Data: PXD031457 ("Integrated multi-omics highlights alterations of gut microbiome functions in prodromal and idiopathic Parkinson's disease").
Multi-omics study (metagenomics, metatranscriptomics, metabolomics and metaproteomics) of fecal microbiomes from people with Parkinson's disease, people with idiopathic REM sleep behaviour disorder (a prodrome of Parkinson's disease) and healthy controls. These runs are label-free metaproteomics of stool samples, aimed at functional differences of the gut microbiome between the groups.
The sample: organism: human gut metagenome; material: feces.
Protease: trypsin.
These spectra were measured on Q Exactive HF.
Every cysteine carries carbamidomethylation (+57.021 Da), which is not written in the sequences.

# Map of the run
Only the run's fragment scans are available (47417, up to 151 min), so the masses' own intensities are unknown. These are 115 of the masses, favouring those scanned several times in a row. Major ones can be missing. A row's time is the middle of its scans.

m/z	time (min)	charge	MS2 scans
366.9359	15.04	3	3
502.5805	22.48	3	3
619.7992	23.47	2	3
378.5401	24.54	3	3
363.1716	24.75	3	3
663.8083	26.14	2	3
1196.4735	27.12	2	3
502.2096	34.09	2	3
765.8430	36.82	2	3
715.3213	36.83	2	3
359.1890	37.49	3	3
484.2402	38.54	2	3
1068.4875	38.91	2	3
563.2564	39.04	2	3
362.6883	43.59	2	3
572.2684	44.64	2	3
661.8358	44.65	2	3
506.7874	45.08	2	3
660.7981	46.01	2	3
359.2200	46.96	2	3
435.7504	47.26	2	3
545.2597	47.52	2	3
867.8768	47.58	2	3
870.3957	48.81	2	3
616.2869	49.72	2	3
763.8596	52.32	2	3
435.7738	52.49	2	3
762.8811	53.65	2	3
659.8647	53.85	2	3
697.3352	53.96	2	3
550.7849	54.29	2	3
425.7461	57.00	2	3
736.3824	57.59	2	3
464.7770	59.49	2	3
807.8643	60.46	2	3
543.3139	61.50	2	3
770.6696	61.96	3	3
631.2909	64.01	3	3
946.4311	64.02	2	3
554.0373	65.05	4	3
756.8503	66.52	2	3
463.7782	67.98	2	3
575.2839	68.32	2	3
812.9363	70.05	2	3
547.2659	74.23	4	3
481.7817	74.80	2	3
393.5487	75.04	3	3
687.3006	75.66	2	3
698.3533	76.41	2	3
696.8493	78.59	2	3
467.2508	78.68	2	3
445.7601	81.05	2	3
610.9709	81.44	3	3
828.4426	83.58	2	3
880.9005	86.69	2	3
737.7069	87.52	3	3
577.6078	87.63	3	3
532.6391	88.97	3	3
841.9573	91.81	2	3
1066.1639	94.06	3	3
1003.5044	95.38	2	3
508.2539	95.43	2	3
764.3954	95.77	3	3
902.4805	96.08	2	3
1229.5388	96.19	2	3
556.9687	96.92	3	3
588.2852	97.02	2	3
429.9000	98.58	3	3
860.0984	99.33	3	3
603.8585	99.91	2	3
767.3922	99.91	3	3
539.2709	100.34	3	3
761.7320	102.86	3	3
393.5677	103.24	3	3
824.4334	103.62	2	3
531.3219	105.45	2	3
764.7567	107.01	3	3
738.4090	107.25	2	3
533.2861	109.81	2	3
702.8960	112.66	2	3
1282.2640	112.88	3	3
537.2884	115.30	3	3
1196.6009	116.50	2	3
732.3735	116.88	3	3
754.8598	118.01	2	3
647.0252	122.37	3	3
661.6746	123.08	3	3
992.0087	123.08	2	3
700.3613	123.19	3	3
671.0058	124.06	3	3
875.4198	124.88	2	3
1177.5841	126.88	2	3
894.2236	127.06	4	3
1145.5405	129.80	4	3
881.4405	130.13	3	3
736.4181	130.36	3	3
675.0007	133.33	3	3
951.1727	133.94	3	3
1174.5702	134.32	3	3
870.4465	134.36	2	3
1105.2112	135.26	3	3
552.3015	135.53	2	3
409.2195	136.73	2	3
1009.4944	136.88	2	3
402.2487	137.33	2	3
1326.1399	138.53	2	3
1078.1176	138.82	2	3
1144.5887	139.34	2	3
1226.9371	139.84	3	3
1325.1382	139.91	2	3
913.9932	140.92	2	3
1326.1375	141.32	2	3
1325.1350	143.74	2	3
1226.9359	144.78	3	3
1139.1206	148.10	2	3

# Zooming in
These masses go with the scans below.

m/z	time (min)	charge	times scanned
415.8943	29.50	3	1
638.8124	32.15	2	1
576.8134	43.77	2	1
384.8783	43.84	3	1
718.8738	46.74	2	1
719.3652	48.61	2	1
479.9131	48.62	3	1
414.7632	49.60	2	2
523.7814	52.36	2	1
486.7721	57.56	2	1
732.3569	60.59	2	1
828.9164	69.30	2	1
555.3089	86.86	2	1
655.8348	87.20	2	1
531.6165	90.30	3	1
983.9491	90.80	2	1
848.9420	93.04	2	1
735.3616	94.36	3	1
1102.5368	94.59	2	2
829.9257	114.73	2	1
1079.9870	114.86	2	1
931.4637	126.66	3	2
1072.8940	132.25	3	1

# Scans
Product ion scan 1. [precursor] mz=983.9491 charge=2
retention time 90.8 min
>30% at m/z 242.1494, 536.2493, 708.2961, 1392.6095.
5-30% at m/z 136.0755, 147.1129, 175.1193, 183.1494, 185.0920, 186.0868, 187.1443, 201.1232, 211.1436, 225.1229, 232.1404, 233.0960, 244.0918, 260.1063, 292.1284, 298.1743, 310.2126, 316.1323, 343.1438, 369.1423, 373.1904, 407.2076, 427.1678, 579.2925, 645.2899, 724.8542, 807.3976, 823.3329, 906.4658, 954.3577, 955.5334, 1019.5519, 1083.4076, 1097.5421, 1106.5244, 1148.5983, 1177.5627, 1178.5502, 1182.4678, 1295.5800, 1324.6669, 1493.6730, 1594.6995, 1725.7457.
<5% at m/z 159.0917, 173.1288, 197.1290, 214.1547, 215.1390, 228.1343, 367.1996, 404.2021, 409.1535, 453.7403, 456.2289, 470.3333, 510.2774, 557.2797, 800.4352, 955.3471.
Identified fragments: y1 175.1193, int. PL-CO 183.1494, int. PL 211.1436, a2 214.1547, b2-NH3 225.1229, int. MT 233.0960, b2 242.1494, int. QM 260.1063, int. PLV 310.2126, b3 373.1904, y3 407.2076, b4-H2O 456.2289, y4 536.2493, b5-H2O 557.2797, y6 708.2961, y7 823.3329, y8 954.3577, y9 1083.4076, y10 1182.4678, y12 1392.6095, y13 1493.6730, y14 1594.6995, y15 1725.7457
Peptide matches:
1. IQMTTPLVEMDGDEMTR (0.99)

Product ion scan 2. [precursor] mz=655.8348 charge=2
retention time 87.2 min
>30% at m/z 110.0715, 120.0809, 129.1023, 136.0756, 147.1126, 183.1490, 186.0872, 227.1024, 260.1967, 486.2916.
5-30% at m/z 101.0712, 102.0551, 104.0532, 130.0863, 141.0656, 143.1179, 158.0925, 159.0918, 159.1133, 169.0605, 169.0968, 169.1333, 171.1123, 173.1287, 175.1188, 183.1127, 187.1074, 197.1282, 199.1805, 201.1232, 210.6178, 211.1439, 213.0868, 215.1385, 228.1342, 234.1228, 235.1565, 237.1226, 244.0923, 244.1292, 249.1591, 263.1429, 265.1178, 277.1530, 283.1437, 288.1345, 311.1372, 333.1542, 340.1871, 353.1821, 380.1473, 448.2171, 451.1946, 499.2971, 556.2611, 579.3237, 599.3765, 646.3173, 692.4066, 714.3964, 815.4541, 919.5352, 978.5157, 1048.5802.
Identified fragments: Imm-E 102.0551, Imm-F 120.0809, y1-H2O 129.1023, y1-NH3 130.0863, Imm-Y 136.0756, y1 147.1126, a2 158.0925, b2-NH3 169.0605, int. IP-CO 183.1490, b2 186.0872, int. IP 211.1439, int. PE 227.1024, int. YT-CO 237.1226, y2 260.1967, int. YT 265.1178, int. FY-CO 283.1437, int. FY 311.1372, b3 333.1542, int. IPE 340.1871, int. YTD 380.1473, y4 486.2916, y5 599.3765, y6 714.3964, y7 815.4541, y8 978.5157
Peptide matches:
1. ANFYTDIPELK (0.99)

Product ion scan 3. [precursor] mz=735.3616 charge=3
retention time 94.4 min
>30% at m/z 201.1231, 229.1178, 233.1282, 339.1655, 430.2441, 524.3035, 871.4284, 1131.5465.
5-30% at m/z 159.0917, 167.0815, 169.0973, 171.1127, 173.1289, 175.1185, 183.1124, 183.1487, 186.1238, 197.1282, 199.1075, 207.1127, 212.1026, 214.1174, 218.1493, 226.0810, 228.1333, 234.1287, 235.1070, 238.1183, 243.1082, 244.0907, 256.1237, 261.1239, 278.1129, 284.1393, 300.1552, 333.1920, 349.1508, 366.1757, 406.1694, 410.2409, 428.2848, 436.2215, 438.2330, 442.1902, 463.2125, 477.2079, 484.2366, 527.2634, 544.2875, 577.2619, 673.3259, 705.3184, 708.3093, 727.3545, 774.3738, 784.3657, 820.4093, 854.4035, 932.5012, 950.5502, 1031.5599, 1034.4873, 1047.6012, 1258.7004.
Identified fragments: Imm-W 159.0917, int. PA 169.0973, int. PT-CO 171.1127, int. PT 199.1075, a2 201.1231, y3-NH3^2 207.1127, int. NP 212.1026, int. EN-H2O 226.0810, b2 229.1178, int. PY-CO 233.1282, int. AY 235.1070, int. NQ 243.1082, int. EN 244.0907, int. PY 261.1239, int. YN 278.1129, int. PW 284.1393, b3 300.1552, y2 333.1920, int. AYN 349.1508, int. YNQ 406.1694, y3 430.2441, y7^2 436.2215, int. PTEN 442.1902, b4 463.2125, int. AYNQ 477.2079, y4-NH3 527.2634, y4 544.2875, b5 577.2619, y5 673.3259, b6 705.3184, y6 774.3738, b7-H2O 784.3657, y7-NH3 854.4035, y7 871.4284, y8 1034.4873, y9 1131.5465
Peptide matches:
1. DIAYNQPASLPYPTENPWK (0.99)

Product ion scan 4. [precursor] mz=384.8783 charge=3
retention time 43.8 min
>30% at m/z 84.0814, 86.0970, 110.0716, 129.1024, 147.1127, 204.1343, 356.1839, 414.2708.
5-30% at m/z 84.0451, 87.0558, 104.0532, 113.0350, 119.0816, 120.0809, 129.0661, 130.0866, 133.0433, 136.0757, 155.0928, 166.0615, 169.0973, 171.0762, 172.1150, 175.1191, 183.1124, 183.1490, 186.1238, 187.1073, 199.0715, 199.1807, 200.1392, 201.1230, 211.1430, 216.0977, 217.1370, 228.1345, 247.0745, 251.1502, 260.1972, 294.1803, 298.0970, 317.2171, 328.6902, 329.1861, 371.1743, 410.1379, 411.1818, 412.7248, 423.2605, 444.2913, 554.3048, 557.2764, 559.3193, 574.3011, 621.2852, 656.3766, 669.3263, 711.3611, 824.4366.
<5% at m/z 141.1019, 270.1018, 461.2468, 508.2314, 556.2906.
Identified fragments: Imm-K-NH3 84.0814, Imm-L/I 86.0970, Imm-N 87.0558, Imm-H 110.0716, y1-H2O 129.1024, y1-NH3 130.0866, Imm-C(cam) 133.0433, y1 147.1127, int. PI-CO 183.1490, y2-H2O 186.1238, y2-NH3 187.1073, b2-NH3 199.0715, int. NI-CO 200.1392, y2 204.1343, int. PI 211.1430, b2 216.0977, int. NI 228.1345, int. IH 251.1502, int. HC-CO 270.1018, int. HC 298.0970, y3 317.2171, y6^2 356.1839, int. CPI 371.1743, int. IHC 411.1818, y7^2 412.7248, y4 414.2708, int. IHCP 508.2314, y5-NH3 557.2764, y5 574.3011, y6 711.3611, y7 824.4366
Peptide matches:
1. TNIIHCPIGK (0.99)

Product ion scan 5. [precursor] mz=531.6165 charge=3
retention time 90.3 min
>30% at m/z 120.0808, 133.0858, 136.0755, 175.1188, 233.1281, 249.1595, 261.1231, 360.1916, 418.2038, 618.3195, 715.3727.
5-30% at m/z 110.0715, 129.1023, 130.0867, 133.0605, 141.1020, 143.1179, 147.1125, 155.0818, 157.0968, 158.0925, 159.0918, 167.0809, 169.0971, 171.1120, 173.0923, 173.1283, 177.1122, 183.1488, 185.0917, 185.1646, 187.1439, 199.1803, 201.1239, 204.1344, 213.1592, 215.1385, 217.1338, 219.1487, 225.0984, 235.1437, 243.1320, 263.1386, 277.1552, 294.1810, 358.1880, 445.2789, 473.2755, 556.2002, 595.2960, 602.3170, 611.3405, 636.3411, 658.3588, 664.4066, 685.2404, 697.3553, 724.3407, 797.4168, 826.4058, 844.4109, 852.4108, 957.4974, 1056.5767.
Identified fragments: Imm-Y 136.0755, y1-NH3 158.0925, y1 175.1188, a2 249.1595, b2 277.1552, y7^2 358.1880, int. PYV 360.1916, y4 418.2038, int. LPYV 473.2755, int. PYVIE 602.3170, y6 618.3195, b5 636.3411, y7-H2O 697.3553, y7 715.3727, y8-H2O 826.4058, y8 844.4109, y9 957.4974, y10 1056.5767
Peptide matches:
1. YLPYVIEPSLGADR (0.65)
2. YIPYVIEPSLGADR (0.35)
The I/L forms fit the peaks equally well.

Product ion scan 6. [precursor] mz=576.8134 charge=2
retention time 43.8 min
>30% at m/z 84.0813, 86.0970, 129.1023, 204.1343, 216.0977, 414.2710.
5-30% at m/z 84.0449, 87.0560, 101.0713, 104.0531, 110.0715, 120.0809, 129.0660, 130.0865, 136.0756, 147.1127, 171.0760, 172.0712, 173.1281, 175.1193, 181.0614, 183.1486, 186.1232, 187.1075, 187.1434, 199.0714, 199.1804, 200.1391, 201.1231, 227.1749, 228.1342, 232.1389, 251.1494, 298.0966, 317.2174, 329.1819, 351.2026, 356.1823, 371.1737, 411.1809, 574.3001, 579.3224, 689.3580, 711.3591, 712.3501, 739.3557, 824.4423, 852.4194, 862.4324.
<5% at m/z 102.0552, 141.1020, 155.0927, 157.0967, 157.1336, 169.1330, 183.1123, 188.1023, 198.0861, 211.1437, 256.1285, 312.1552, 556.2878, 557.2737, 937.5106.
Same neutral mass as scan 4, at another charge and at about the same time. Shared peaks include that scan's y1, y2, y3, y4, y5, y6, y6^2 and y7.
Identified fragments: Imm-K-NH3 84.0813, Imm-L/I 86.0970, Imm-N 87.0560, Imm-H 110.0715, y1-H2O 129.1023, y1-NH3 130.0865, y1 147.1127, int. PI-CO 183.1486, y2-H2O 186.1232, y2-NH3 187.1075, a2 188.1023, b2-H2O 198.0861, b2-NH3 199.0714, int. II-CO 199.1804, int. NI-CO 200.1391, y2 204.1343, int. PI 211.1437, b2 216.0977, int. II 227.1749, int. NI 228.1342, int. IH 251.1494, int. HC 298.0966, b3-NH3 312.1552, y3 317.2174, b3 329.1819, y6^2 356.1823, int. CPI 371.1737, int. IHC 411.1809, y4 414.2710, y5-NH3 557.2737, y5 574.3001, b5 579.3224, y6 711.3591, b6 739.3557, y7 824.4423
Peptide matches:
1. TNIIHCPIGK (0.99)

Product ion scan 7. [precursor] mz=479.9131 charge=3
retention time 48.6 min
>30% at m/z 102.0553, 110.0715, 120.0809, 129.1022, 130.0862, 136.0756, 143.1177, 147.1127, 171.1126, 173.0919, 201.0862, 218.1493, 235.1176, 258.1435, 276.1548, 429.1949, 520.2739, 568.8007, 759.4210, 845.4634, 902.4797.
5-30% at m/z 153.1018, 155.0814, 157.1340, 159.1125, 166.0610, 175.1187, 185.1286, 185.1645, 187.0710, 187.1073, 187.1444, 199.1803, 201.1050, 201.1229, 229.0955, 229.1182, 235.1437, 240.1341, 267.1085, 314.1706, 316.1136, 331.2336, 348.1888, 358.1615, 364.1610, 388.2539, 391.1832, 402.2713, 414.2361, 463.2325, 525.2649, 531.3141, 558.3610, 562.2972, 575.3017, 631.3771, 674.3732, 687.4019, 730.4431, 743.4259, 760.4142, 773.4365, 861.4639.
Identified fragments: Imm-E 102.0553, Imm-H 110.0715, y1-H2O 129.1022, y1-NH3 130.0862, y1 147.1127, a2 159.1125, b2 187.1073, y2-H2O 258.1435, y2 276.1548, int. LDQ(+0.98) 358.1615, int. PHE 364.1610, y3 391.1832, int. ALDQ(+0.98) 429.1949, int. PHEV 463.2325, y9^2 520.2739, int. PHEVV 562.2972, y10^2 568.8007, y5 575.3017, y6 674.3732, y7 773.4365, y8 902.4797
Peptide matches:
1. VSDPHEVVALDQ(+0.98)K (0.99)

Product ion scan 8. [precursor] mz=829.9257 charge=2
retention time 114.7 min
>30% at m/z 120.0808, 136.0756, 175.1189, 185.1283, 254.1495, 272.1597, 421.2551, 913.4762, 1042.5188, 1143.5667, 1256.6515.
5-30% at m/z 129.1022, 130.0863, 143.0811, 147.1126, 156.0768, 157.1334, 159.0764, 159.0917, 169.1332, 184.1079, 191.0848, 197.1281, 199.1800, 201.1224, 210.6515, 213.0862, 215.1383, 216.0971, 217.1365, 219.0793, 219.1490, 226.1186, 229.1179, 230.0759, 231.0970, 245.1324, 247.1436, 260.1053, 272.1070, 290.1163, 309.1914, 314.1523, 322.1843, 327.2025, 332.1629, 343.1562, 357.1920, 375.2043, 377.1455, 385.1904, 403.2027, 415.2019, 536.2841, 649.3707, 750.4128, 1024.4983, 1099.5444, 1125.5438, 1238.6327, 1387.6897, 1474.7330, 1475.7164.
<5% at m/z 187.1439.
Identified fragments: Imm-F 120.0808, Imm-Y 136.0756, a2 157.1334, int. AS 159.0764, y1 175.1189, b2 185.1283, int. LT-CO 187.1439, int. SM-CO 191.0848, int. LT-H2O 197.1281, int. ID-CO 201.1224, int. TE-H2O 213.0862, int. LT 215.1383, int. ML-CO 217.1365, int. SM 219.0793, int. VF-CO 219.1490, int. ID 229.1179, int. TE 231.0970, int. ML 245.1324, int. VF 247.1436, b3-H2O 254.1495, int. ASM-H2O 272.1070, b3 272.1597, int. ASM 290.1163, int. SML-H2O 314.1523, y2 322.1843, int. SML 332.1629, a4 375.2043, b4-H2O 385.1904, b4 403.2027, y3 421.2551, y4 536.2841, y5 649.3707, y6 750.4128, y7 913.4762, y8 1042.5188, y9 1143.5667, y10-H2O 1238.6327, y10 1256.6515, y11 1387.6897, y12 1474.7330
Peptide matches:
1. LASMLTEYTIDVFR (0.99)

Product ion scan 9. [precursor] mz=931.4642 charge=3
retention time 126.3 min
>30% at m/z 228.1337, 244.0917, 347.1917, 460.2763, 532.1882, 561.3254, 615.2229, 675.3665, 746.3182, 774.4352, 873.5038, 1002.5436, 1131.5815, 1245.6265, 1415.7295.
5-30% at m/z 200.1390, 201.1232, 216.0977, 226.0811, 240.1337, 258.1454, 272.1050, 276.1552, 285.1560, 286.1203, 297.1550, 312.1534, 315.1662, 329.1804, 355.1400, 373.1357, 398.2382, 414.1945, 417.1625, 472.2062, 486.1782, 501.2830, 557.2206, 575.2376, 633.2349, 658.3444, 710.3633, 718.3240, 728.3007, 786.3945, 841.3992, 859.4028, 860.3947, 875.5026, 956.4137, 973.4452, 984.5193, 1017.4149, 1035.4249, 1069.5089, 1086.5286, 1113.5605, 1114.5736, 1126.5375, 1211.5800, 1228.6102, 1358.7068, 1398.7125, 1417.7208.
Identified fragments: b3-H2O 272.1050, b6-H2O 557.2206, b10-H2O 1017.4149, b10 1035.4249, y10-H2O 1113.5605, y10-NH3 1114.5736, y10 1131.5815, y11-NH3 1228.6102, y11 1245.6265, y12 1358.7068, y13-NH3 1398.7125, y13 1415.7295
Peptide matches:
1. ASMPGMMDTILN(+0.98)LGLNDEVVEGLSRK picked at isotope +1 (0.35)
2. ASMPGMMDTILNLGLNDEVVEGLSRK picked at isotope +2 (0.25)
The extra dalton could be deamidation or an isotope peak.

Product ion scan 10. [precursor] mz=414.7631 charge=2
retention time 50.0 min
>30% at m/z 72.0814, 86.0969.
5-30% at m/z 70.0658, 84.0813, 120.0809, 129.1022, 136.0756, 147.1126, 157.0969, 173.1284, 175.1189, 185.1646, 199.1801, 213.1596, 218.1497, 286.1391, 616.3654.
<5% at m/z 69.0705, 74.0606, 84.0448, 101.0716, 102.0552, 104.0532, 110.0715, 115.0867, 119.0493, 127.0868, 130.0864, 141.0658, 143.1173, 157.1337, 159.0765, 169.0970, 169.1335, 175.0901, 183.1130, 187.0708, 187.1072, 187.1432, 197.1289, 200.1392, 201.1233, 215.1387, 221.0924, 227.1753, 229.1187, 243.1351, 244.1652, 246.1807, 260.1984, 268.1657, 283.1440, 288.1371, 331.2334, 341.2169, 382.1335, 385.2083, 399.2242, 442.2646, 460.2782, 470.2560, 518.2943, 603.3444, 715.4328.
Identified fragments: Imm-V 72.0814, Imm-E-H2O 84.0448, Imm-K-NH3 84.0813, Imm-L/I 86.0969, Imm-E 102.0552, y1-H2O 129.1022, y1-NH3 130.0864, y1 147.1126, int. VG 157.0969, a2 185.1646, y2-H2O 200.1392, y2-NH3 201.1233, b2 213.1596, int. EL-CO 215.1387, y2 218.1497, int. VE 229.1187, int. EL 243.1351, int. GVE 286.1391, y3 331.2334, int. VGVE 385.2083, int. GVEL 399.2242, y4-H2O 442.2646, y4 460.2782, y6 616.3654, y7 715.4328
Peptide matches:
1. IVGVELAK (0.90)

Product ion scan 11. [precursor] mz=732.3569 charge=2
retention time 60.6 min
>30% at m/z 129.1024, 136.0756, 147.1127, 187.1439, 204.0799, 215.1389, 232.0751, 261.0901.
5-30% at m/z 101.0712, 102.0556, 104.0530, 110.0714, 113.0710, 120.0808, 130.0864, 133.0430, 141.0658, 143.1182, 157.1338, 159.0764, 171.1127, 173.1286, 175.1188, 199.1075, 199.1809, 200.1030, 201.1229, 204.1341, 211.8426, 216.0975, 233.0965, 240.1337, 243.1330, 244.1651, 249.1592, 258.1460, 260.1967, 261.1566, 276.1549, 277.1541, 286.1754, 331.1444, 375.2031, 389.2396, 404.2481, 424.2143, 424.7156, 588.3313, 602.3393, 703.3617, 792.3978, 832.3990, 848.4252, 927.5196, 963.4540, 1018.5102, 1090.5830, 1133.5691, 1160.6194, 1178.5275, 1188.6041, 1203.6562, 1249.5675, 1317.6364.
Identified fragments: Imm-Q 101.0712, Imm-E 102.0556, Imm-M 104.0530, y1-H2O 129.1024, y1-NH3 130.0864, y1 147.1127, a2 187.1439, b2 215.1389, y2-H2O 258.1460, y2 276.1549, b3 286.1754, y3 389.2396, y5 588.3313, y6 703.3617, y7 832.3990, y8 963.4540, y10 1178.5275, y11 1249.5675
Peptide matches:
1. TIASQMEDAQLEK (0.99)

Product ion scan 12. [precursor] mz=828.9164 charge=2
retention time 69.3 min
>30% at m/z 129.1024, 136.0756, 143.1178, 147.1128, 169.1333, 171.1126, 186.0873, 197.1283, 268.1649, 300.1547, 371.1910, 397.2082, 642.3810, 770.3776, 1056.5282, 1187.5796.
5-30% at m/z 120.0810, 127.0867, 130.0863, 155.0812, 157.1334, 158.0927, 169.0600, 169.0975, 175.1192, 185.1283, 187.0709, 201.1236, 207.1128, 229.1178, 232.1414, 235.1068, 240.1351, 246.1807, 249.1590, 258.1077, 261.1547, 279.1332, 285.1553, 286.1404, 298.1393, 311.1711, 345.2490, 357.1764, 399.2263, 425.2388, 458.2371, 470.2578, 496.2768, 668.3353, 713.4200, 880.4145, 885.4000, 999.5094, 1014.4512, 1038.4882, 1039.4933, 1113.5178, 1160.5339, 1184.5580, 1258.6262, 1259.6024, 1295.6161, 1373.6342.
Identified fragments: y1-H2O 129.1024, y1-NH3 130.0863, a2 143.1178, y1 147.1128, b2 171.1126, int. APA 240.1351, y2 246.1807, int. PAE 298.1393, int. ALD 300.1547, y3 345.2490, int. ALDA 371.1910, int. PAEV 397.2082, b4 399.2263, b5 470.2578, int. PAEVV 496.2768, y6 642.3810, y7 713.4200, y16-H2O^2 770.3776, y10 999.5094, y11 1056.5282, y12 1187.5796, y14 1373.6342
Peptide matches:
1. VALDAMGGDNAPAEVVK (0.99)

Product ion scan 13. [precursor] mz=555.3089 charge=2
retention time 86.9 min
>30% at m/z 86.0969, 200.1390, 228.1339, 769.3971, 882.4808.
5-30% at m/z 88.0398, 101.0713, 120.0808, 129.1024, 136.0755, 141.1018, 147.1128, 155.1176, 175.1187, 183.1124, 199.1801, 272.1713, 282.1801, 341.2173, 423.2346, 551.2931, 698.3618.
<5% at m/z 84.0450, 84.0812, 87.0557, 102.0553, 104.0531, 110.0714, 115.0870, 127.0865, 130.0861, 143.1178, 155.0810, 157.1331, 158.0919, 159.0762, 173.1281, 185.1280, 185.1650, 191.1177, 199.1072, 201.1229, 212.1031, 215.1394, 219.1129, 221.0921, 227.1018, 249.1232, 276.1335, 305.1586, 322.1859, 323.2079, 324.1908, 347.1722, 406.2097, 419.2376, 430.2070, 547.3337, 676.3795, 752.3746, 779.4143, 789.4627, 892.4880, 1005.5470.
Identified fragments: Imm-Q-NH3 84.0450, Imm-L/I 86.0969, a1 87.0557, Imm-Q 101.0713, Imm-F 120.0808, int. IA-CO 157.1331, y1-NH3 158.0919, y1 175.1187, int. IA 185.1280, int. AF-CO 191.1177, a2 200.1390, int. AF 219.1129, b2 228.1339, int. TF 249.1232, int. FQ 276.1335, y2-NH3 305.1586, y2 322.1859, b3-H2O 323.2079, b3-NH3 324.1908, b3 341.2173, int. AFQ 347.1722, y3-NH3 406.2097, y3 423.2346, y4 551.2931, y5 698.3618, y6-NH3 752.3746, y6 769.3971, y7 882.4808
Peptide matches:
1. NLIAFQTFR (0.99)

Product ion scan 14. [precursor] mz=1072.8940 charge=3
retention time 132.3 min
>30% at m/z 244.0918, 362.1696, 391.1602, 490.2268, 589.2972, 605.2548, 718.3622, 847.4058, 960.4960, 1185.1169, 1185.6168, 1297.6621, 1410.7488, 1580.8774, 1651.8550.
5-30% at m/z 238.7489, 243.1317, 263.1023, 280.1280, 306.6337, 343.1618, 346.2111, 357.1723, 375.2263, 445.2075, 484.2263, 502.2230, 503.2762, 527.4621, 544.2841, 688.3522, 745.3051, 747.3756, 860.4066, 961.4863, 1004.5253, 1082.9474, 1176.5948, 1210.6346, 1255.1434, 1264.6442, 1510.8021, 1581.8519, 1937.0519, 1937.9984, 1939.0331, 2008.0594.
Identified fragments: int. IE 243.1317, int. DQ 244.0918, int. FD 263.1023, int. DQV 343.1618, b3 346.2111, int. QLD 357.1723, int. VFD 362.1696, y3 375.2263, int. FDQ 391.1602, int. VFDQ 490.2268, y4 503.2762, b5 589.2972, int. PTYAGD 605.2548, b6 688.3522, y6 718.3622, y7 847.4058, y8 960.4960, y19^2 1004.5253, y22-NH3^2 1176.5948, y22^2 1185.1169, y22^2 iso1 1185.6168, y10 1210.6346, y24-H2O^2 1255.1434, y11 1297.6621, y12 1410.7488, y14 1580.8774, y18 1937.0519, y19 2008.0594
Peptide matches:
1. VVFDQVGTPTYAGDLAAVISHIIETNQLDK picked at isotope +2 (0.85)

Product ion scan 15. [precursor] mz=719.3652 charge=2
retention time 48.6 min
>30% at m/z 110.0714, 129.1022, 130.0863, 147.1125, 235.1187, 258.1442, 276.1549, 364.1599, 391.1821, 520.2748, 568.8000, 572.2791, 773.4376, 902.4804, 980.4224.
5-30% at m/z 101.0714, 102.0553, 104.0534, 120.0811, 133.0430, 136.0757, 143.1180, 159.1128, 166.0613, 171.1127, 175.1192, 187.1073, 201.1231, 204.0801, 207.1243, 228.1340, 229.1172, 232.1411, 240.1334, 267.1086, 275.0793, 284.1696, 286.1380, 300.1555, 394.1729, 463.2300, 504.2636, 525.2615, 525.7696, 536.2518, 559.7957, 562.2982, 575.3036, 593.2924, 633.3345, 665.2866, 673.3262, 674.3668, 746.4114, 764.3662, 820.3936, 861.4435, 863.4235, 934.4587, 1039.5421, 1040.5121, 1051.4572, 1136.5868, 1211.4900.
Same neutral mass as scan 7, in a different charge state and at about the same time. Recurring here: scan 7's y2, y3, y5, y6, y7, y8, y9^2 and y10^2.
Identified fragments: Imm-E 102.0553, Imm-H 110.0714, y1-H2O 129.1022, y1-NH3 130.0863, int. VA-CO 143.1180, y1 147.1125, a2 159.1128, int. VA 171.1127, b2 187.1073, int. EV-CO 201.1231, int. PH-CO 207.1243, int. EV 229.1172, int. PH 235.1187, y2-H2O 258.1442, int. HE 267.1086, y2 276.1549, int. ALD 300.1555, int. PHE 364.1599, y3 391.1821, int. PHEV 463.2300, y4 504.2636, y9^2 520.2748, b5 536.2518, y10-H2O^2 559.7957, int. PHEVV 562.2982, y10^2 568.8000, y5 575.3036, int. PHEVVA 633.3345, b6 665.2866, y6 674.3668, y7 773.4376, b8 863.4235, y8 902.4804, b9 934.4587, y9 1039.5421, y10 1136.5868
Peptide matches:
1. VSDPHEVVALDQ(+0.98)K (0.99)

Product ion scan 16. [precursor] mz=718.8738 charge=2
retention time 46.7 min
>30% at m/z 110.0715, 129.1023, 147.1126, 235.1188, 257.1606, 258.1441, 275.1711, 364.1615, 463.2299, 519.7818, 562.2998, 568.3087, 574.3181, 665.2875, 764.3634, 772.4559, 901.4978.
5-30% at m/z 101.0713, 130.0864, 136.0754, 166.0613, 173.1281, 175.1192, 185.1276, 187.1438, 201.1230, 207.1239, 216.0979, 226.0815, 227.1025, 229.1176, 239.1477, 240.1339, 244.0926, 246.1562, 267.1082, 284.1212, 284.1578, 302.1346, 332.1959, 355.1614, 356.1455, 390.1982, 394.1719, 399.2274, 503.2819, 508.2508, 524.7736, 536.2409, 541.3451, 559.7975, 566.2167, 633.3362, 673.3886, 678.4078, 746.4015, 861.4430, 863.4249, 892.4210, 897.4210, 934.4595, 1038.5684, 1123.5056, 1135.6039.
Compared with scan 15, the neutral mass is about 0.98 Da lighter. Recurring here: scan 15's b5, b6, b8, b9 and y1. Moved by the same mass: that scan's y2 to 275.1711, y3 to 390.1982, y4 to 503.2819, y5 to 574.3181, y6 to 673.3886.
Identified fragments: Imm-Q 101.0713, Imm-H 110.0715, y1-H2O 129.1023, y1-NH3 130.0864, y1 147.1126, int. AL 185.1276, int. EV-CO 201.1230, int. PH-CO 207.1239, int. DQ-CO 216.0979, int. EV 229.1176, int. PH 235.1188, int. DQ 244.0926, y2-H2O 257.1606, y2-NH3 258.1441, int. HE 267.1082, y2 275.1711, b3-H2O 284.1212, b3 302.1346, int. PHE 364.1615, y3 390.1982, int. PHEV 463.2299, y4 503.2819, a5 508.2508, y9^2 519.7818, b5 536.2409, y10-NH3^2 559.7975, int. PHEVV 562.2998, y10^2 568.3087, y5 574.3181, int. PHEVVA 633.3362, b6 665.2875, y6 673.3886, b7 764.3634, y7 772.4559, b8 863.4249, y8 901.4978, b9 934.4595, y10 1135.6039
Peptide matches:
1. VSDPHEVVALDQK (0.99)

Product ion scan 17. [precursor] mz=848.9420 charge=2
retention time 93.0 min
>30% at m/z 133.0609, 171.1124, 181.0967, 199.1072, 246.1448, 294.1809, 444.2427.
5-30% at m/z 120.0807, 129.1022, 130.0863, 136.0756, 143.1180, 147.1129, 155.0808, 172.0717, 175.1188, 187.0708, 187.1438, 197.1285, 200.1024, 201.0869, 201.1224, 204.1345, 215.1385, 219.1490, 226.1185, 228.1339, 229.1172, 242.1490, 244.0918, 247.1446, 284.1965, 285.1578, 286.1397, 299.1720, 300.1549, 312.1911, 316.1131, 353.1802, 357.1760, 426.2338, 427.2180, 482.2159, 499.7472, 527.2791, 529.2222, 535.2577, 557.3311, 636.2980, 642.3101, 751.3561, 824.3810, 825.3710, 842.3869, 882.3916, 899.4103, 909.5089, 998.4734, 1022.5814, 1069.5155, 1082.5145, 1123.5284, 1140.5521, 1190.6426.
Identified fragments: y1 133.0609, b2 201.0869, y2-H2O 228.1339, y2-NH3 229.1172, int. ALG 242.1490, y2 246.1448, int. LPT-H2O 294.1809, int. GVAA 299.1720, int. LGE 300.1549, int. LPT 312.1911, int. GEE 316.1131, b4-H2O 353.1802, y4-H2O 426.2338, y4-NH3 427.2180, y4 444.2427, y5 557.3311, b8-H2O 824.3810, b8 842.3869, b9-NH3 882.3916, b9 899.4103, b10 998.4734, b11 1069.5155, b12-NH3 1123.5284, b12 1140.5521
Peptide matches:
1. EALGEENVGVAALPTIN (0.99)

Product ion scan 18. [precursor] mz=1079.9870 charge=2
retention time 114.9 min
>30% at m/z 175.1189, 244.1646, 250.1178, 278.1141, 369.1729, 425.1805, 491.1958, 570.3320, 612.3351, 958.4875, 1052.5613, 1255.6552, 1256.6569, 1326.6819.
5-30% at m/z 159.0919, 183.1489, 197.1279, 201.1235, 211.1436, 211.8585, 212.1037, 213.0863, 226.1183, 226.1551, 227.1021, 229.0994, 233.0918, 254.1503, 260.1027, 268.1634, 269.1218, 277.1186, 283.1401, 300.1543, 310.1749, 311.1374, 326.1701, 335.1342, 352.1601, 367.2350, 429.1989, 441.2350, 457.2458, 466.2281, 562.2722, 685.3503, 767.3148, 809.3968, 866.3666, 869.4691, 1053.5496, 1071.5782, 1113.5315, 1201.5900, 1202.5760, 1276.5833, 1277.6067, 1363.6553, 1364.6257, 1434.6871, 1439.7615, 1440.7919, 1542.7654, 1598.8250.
Identified fragments: a2 250.1178, b2-H2O 260.1027, b2 278.1141, int. ALD 300.1543, y2 310.1749, b3 425.1805, int. DEAL 429.1989, y3 457.2458, y4 570.3320, y5 685.3503, y7 869.4691, y9 1113.5315, y11 1363.6553, y12 1434.6871
Peptide matches:
1. NYFEGNASYDEALDLFYK (0.98)

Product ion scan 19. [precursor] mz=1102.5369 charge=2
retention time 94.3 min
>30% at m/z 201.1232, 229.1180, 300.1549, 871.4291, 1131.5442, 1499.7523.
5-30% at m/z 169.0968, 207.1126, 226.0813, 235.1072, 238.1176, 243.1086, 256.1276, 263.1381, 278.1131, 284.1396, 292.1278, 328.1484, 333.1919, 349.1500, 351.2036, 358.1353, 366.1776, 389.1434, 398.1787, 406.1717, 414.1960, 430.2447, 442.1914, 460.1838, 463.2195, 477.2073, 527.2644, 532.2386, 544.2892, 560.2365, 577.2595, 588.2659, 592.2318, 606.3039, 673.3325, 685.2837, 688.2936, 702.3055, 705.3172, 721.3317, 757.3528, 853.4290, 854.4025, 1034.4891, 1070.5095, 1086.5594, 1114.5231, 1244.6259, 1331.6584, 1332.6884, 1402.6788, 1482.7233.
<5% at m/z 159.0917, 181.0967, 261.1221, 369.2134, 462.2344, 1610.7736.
The same neutral mass as scan 3, at another charge and at about the same time. The peaks in common include that scan's b6, y2, y3, y4, y5, y7, y8 and y9.
Identified fragments: Imm-W 159.0917, int. PA 169.0968, a2 201.1232, int. AY-CO 207.1126, b2 229.1180, int. AY 235.1072, int. PAS-H2O 238.1176, int. NQ 243.1086, int. PAS 256.1276, int. PY 261.1221, int. YN 278.1131, int. PW 284.1396, b3 300.1549, int. PTE 328.1484, y2 333.1919, int. AYN 349.1500, int. PASL 369.2134, int. NPW 398.1787, int. YNQ 406.1717, y3 430.2447, int. PTEN 442.1914, int. IAYN 462.2344, b4 463.2195, int. AYNQ 477.2073, y4-NH3 527.2644, y4 544.2892, b5-NH3 560.2365, b5 577.2595, int. PYPTE 588.2659, y5 673.3325, b6-NH3 688.2936, int. PYPTEN 702.3055, b6 705.3172, y6-NH3 757.3528, y7-H2O 853.4290, y7-NH3 854.4025, y7 871.4291, y8 1034.4891, y9-NH3 1114.5231, y9 1131.5442, y10 1244.6259, y11 1331.6584, y13-NH3 1482.7233, y13 1499.7523, y14-NH3 1610.7736
Peptide matches:
1. DIAYNQPASLPYPTENPWK (0.99)

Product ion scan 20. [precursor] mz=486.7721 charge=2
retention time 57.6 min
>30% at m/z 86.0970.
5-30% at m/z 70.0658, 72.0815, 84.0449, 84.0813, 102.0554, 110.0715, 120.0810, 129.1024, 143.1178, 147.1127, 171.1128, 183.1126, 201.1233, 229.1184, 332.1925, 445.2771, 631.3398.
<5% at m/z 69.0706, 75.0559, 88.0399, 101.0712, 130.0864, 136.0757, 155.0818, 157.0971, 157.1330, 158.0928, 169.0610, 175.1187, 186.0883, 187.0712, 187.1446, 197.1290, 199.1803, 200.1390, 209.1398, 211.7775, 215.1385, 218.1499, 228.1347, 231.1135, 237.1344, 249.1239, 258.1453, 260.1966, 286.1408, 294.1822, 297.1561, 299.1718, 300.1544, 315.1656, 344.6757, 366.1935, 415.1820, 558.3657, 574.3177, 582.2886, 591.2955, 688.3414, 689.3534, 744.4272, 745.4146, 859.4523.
Identified fragments: Imm-E-H2O 84.0449, Imm-K-NH3 84.0813, Imm-L/I 86.0970, a1 88.0399, Imm-Q 101.0712, Imm-E 102.0554, y1-H2O 129.1024, y1-NH3 130.0864, int. LG-CO 143.1178, y1 147.1127, int. QG-CO 158.0928, int. GE-H2O 169.0610, int. LG 171.1128, int. QG 186.0883, int. GE 187.0712, a2 201.1233, b2 229.1184, a3 258.1453, b3 286.1408, int. LQG 299.1718, int. LGE 300.1544, y3-NH3 315.1656, y3 332.1925, b4 415.1820, y4 445.2771, y5 558.3657, y7 744.4272
Peptide matches:
1. DLGEILQGK (0.85)

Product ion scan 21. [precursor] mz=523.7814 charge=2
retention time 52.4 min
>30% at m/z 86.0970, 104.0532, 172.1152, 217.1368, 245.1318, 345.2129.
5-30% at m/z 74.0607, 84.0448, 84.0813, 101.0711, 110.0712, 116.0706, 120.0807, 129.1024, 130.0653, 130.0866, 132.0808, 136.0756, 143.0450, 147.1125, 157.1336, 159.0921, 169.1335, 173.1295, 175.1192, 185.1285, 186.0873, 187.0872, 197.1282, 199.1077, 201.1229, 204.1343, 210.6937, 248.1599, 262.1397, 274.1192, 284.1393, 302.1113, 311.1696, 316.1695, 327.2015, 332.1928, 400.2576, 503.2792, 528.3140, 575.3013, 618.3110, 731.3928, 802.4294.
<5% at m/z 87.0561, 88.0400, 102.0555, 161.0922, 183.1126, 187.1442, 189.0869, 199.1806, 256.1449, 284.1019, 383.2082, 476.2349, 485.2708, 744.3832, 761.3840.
Identified fragments: Imm-T 74.0607, Imm-K-NH3 84.0813, Imm-L/I 86.0970, Imm-D 88.0400, Imm-M 104.0532, y1-H2O 129.1024, y1-NH3 130.0866, y1 147.1125, int. LA-CO 157.1336, int. LA 185.1285, int. TP 199.1077, a2 217.1368, b2 245.1318, y2 248.1599, b3 316.1695, y3-H2O 327.2015, y3 345.2129, y5-H2O 485.2708, y5 503.2792, y6 618.3110, y7 731.3928, y8 802.4294
Peptide matches:
1. MLALDGTPTK (0.99)

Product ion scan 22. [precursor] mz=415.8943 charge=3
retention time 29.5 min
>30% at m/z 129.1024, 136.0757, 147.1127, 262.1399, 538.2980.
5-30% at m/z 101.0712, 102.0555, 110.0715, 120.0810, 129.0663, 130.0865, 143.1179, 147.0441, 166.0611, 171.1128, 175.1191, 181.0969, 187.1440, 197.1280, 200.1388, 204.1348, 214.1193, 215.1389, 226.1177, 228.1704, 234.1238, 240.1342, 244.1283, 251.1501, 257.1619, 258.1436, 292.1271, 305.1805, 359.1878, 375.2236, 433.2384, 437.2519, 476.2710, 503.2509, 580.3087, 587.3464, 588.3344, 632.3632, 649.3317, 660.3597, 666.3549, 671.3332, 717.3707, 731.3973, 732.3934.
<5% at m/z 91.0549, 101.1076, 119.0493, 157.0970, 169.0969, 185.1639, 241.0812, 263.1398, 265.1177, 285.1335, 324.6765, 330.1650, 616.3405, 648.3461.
Identified fragments: Imm-Q 101.0712, Imm-K 101.1076, Imm-E 102.0555, y1-H2O 129.1024, y1-NH3 130.0865, y1 147.1127, b2 228.1704, y2-H2O 244.1283, y2 262.1399, y3 375.2236, y4 476.2710, y6 632.3632, b6 671.3332
Peptide matches:
1. VKEEQGVTLDK (0.99)

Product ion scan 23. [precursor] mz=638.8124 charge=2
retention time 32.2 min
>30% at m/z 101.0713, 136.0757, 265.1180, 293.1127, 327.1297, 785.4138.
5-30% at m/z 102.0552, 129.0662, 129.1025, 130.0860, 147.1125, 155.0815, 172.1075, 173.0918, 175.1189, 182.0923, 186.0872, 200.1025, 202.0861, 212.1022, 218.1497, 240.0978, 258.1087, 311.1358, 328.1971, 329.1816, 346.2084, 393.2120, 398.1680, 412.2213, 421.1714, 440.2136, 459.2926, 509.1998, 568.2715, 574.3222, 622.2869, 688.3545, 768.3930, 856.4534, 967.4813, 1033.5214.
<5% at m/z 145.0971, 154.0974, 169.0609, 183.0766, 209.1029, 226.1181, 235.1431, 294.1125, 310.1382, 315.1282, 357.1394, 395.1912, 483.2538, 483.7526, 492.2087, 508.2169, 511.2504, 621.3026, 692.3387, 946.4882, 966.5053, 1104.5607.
Identified fragments: Imm-Q 101.0713, Imm-E 102.0552, y1-H2O 129.1025, y1-NH3 130.0860, Imm-Y 136.0757, y1 147.1125, int. QA-CO 172.1075, int. QA 200.1025, int. PN 212.1022, y2 218.1497, int. EQ-H2O 240.0978, int. EQ 258.1087, a2 265.1180, b2 293.1127, int. PND 327.1297, y3-H2O 328.1971, y3-NH3 329.1816, y3 346.2084, y7^2 393.2120, int. APND 398.1680, b3 421.1714, int. PNDI 440.2136, y4 459.2926, y9-H2O^2 483.7526, b4 492.2087, int. PNDIQ 568.2715, y5 574.3222, y7-NH3 768.3930, y7 785.4138, y8 856.4534, y9-H2O 966.5053, y9-NH3 967.4813
Peptide matches:
1. YEQAPNDIQAK (0.99)

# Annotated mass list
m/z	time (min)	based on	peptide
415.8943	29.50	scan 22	VKEEQGVTLDK
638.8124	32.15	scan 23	YEQAPNDIQAK
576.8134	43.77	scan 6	TNIIHCPIGK
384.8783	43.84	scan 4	TNIIHCPIGK
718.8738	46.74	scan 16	VSDPHEVVALDQK
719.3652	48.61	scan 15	VSDPHEVVALDQ(+0.98)K
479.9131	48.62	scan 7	VSDPHEVVALDQ(+0.98)K
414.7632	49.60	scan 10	IVGVELAK
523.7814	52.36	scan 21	MLALDGTPTK
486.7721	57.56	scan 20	DLGEILQGK
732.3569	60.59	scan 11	TIASQMEDAQLEK
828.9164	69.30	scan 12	VALDAMGGDNAPAEVVK
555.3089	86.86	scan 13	NLIAFQTFR
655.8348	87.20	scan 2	ANFYTDIPELK
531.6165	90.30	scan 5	YLPYVIEPSLGADR (I or L uncertain)
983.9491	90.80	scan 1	IQMTTPLVEMDGDEMTR
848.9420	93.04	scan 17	EALGEENVGVAALPTIN
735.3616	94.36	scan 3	DIAYNQPASLPYPTENPWK
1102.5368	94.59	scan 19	DIAYNQPASLPYPTENPWK
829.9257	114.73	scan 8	LASMLTEYTIDVFR
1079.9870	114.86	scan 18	NYFEGNASYDEALDLFYK
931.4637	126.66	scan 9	ASMPGMMDTILN(+0.98)LGLNDEVVEGLSRK picked at isotope +1 (only a guess)
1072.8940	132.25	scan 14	VVFDQVGTPTYAGDLAAVISHIIETNQLDK picked at isotope +2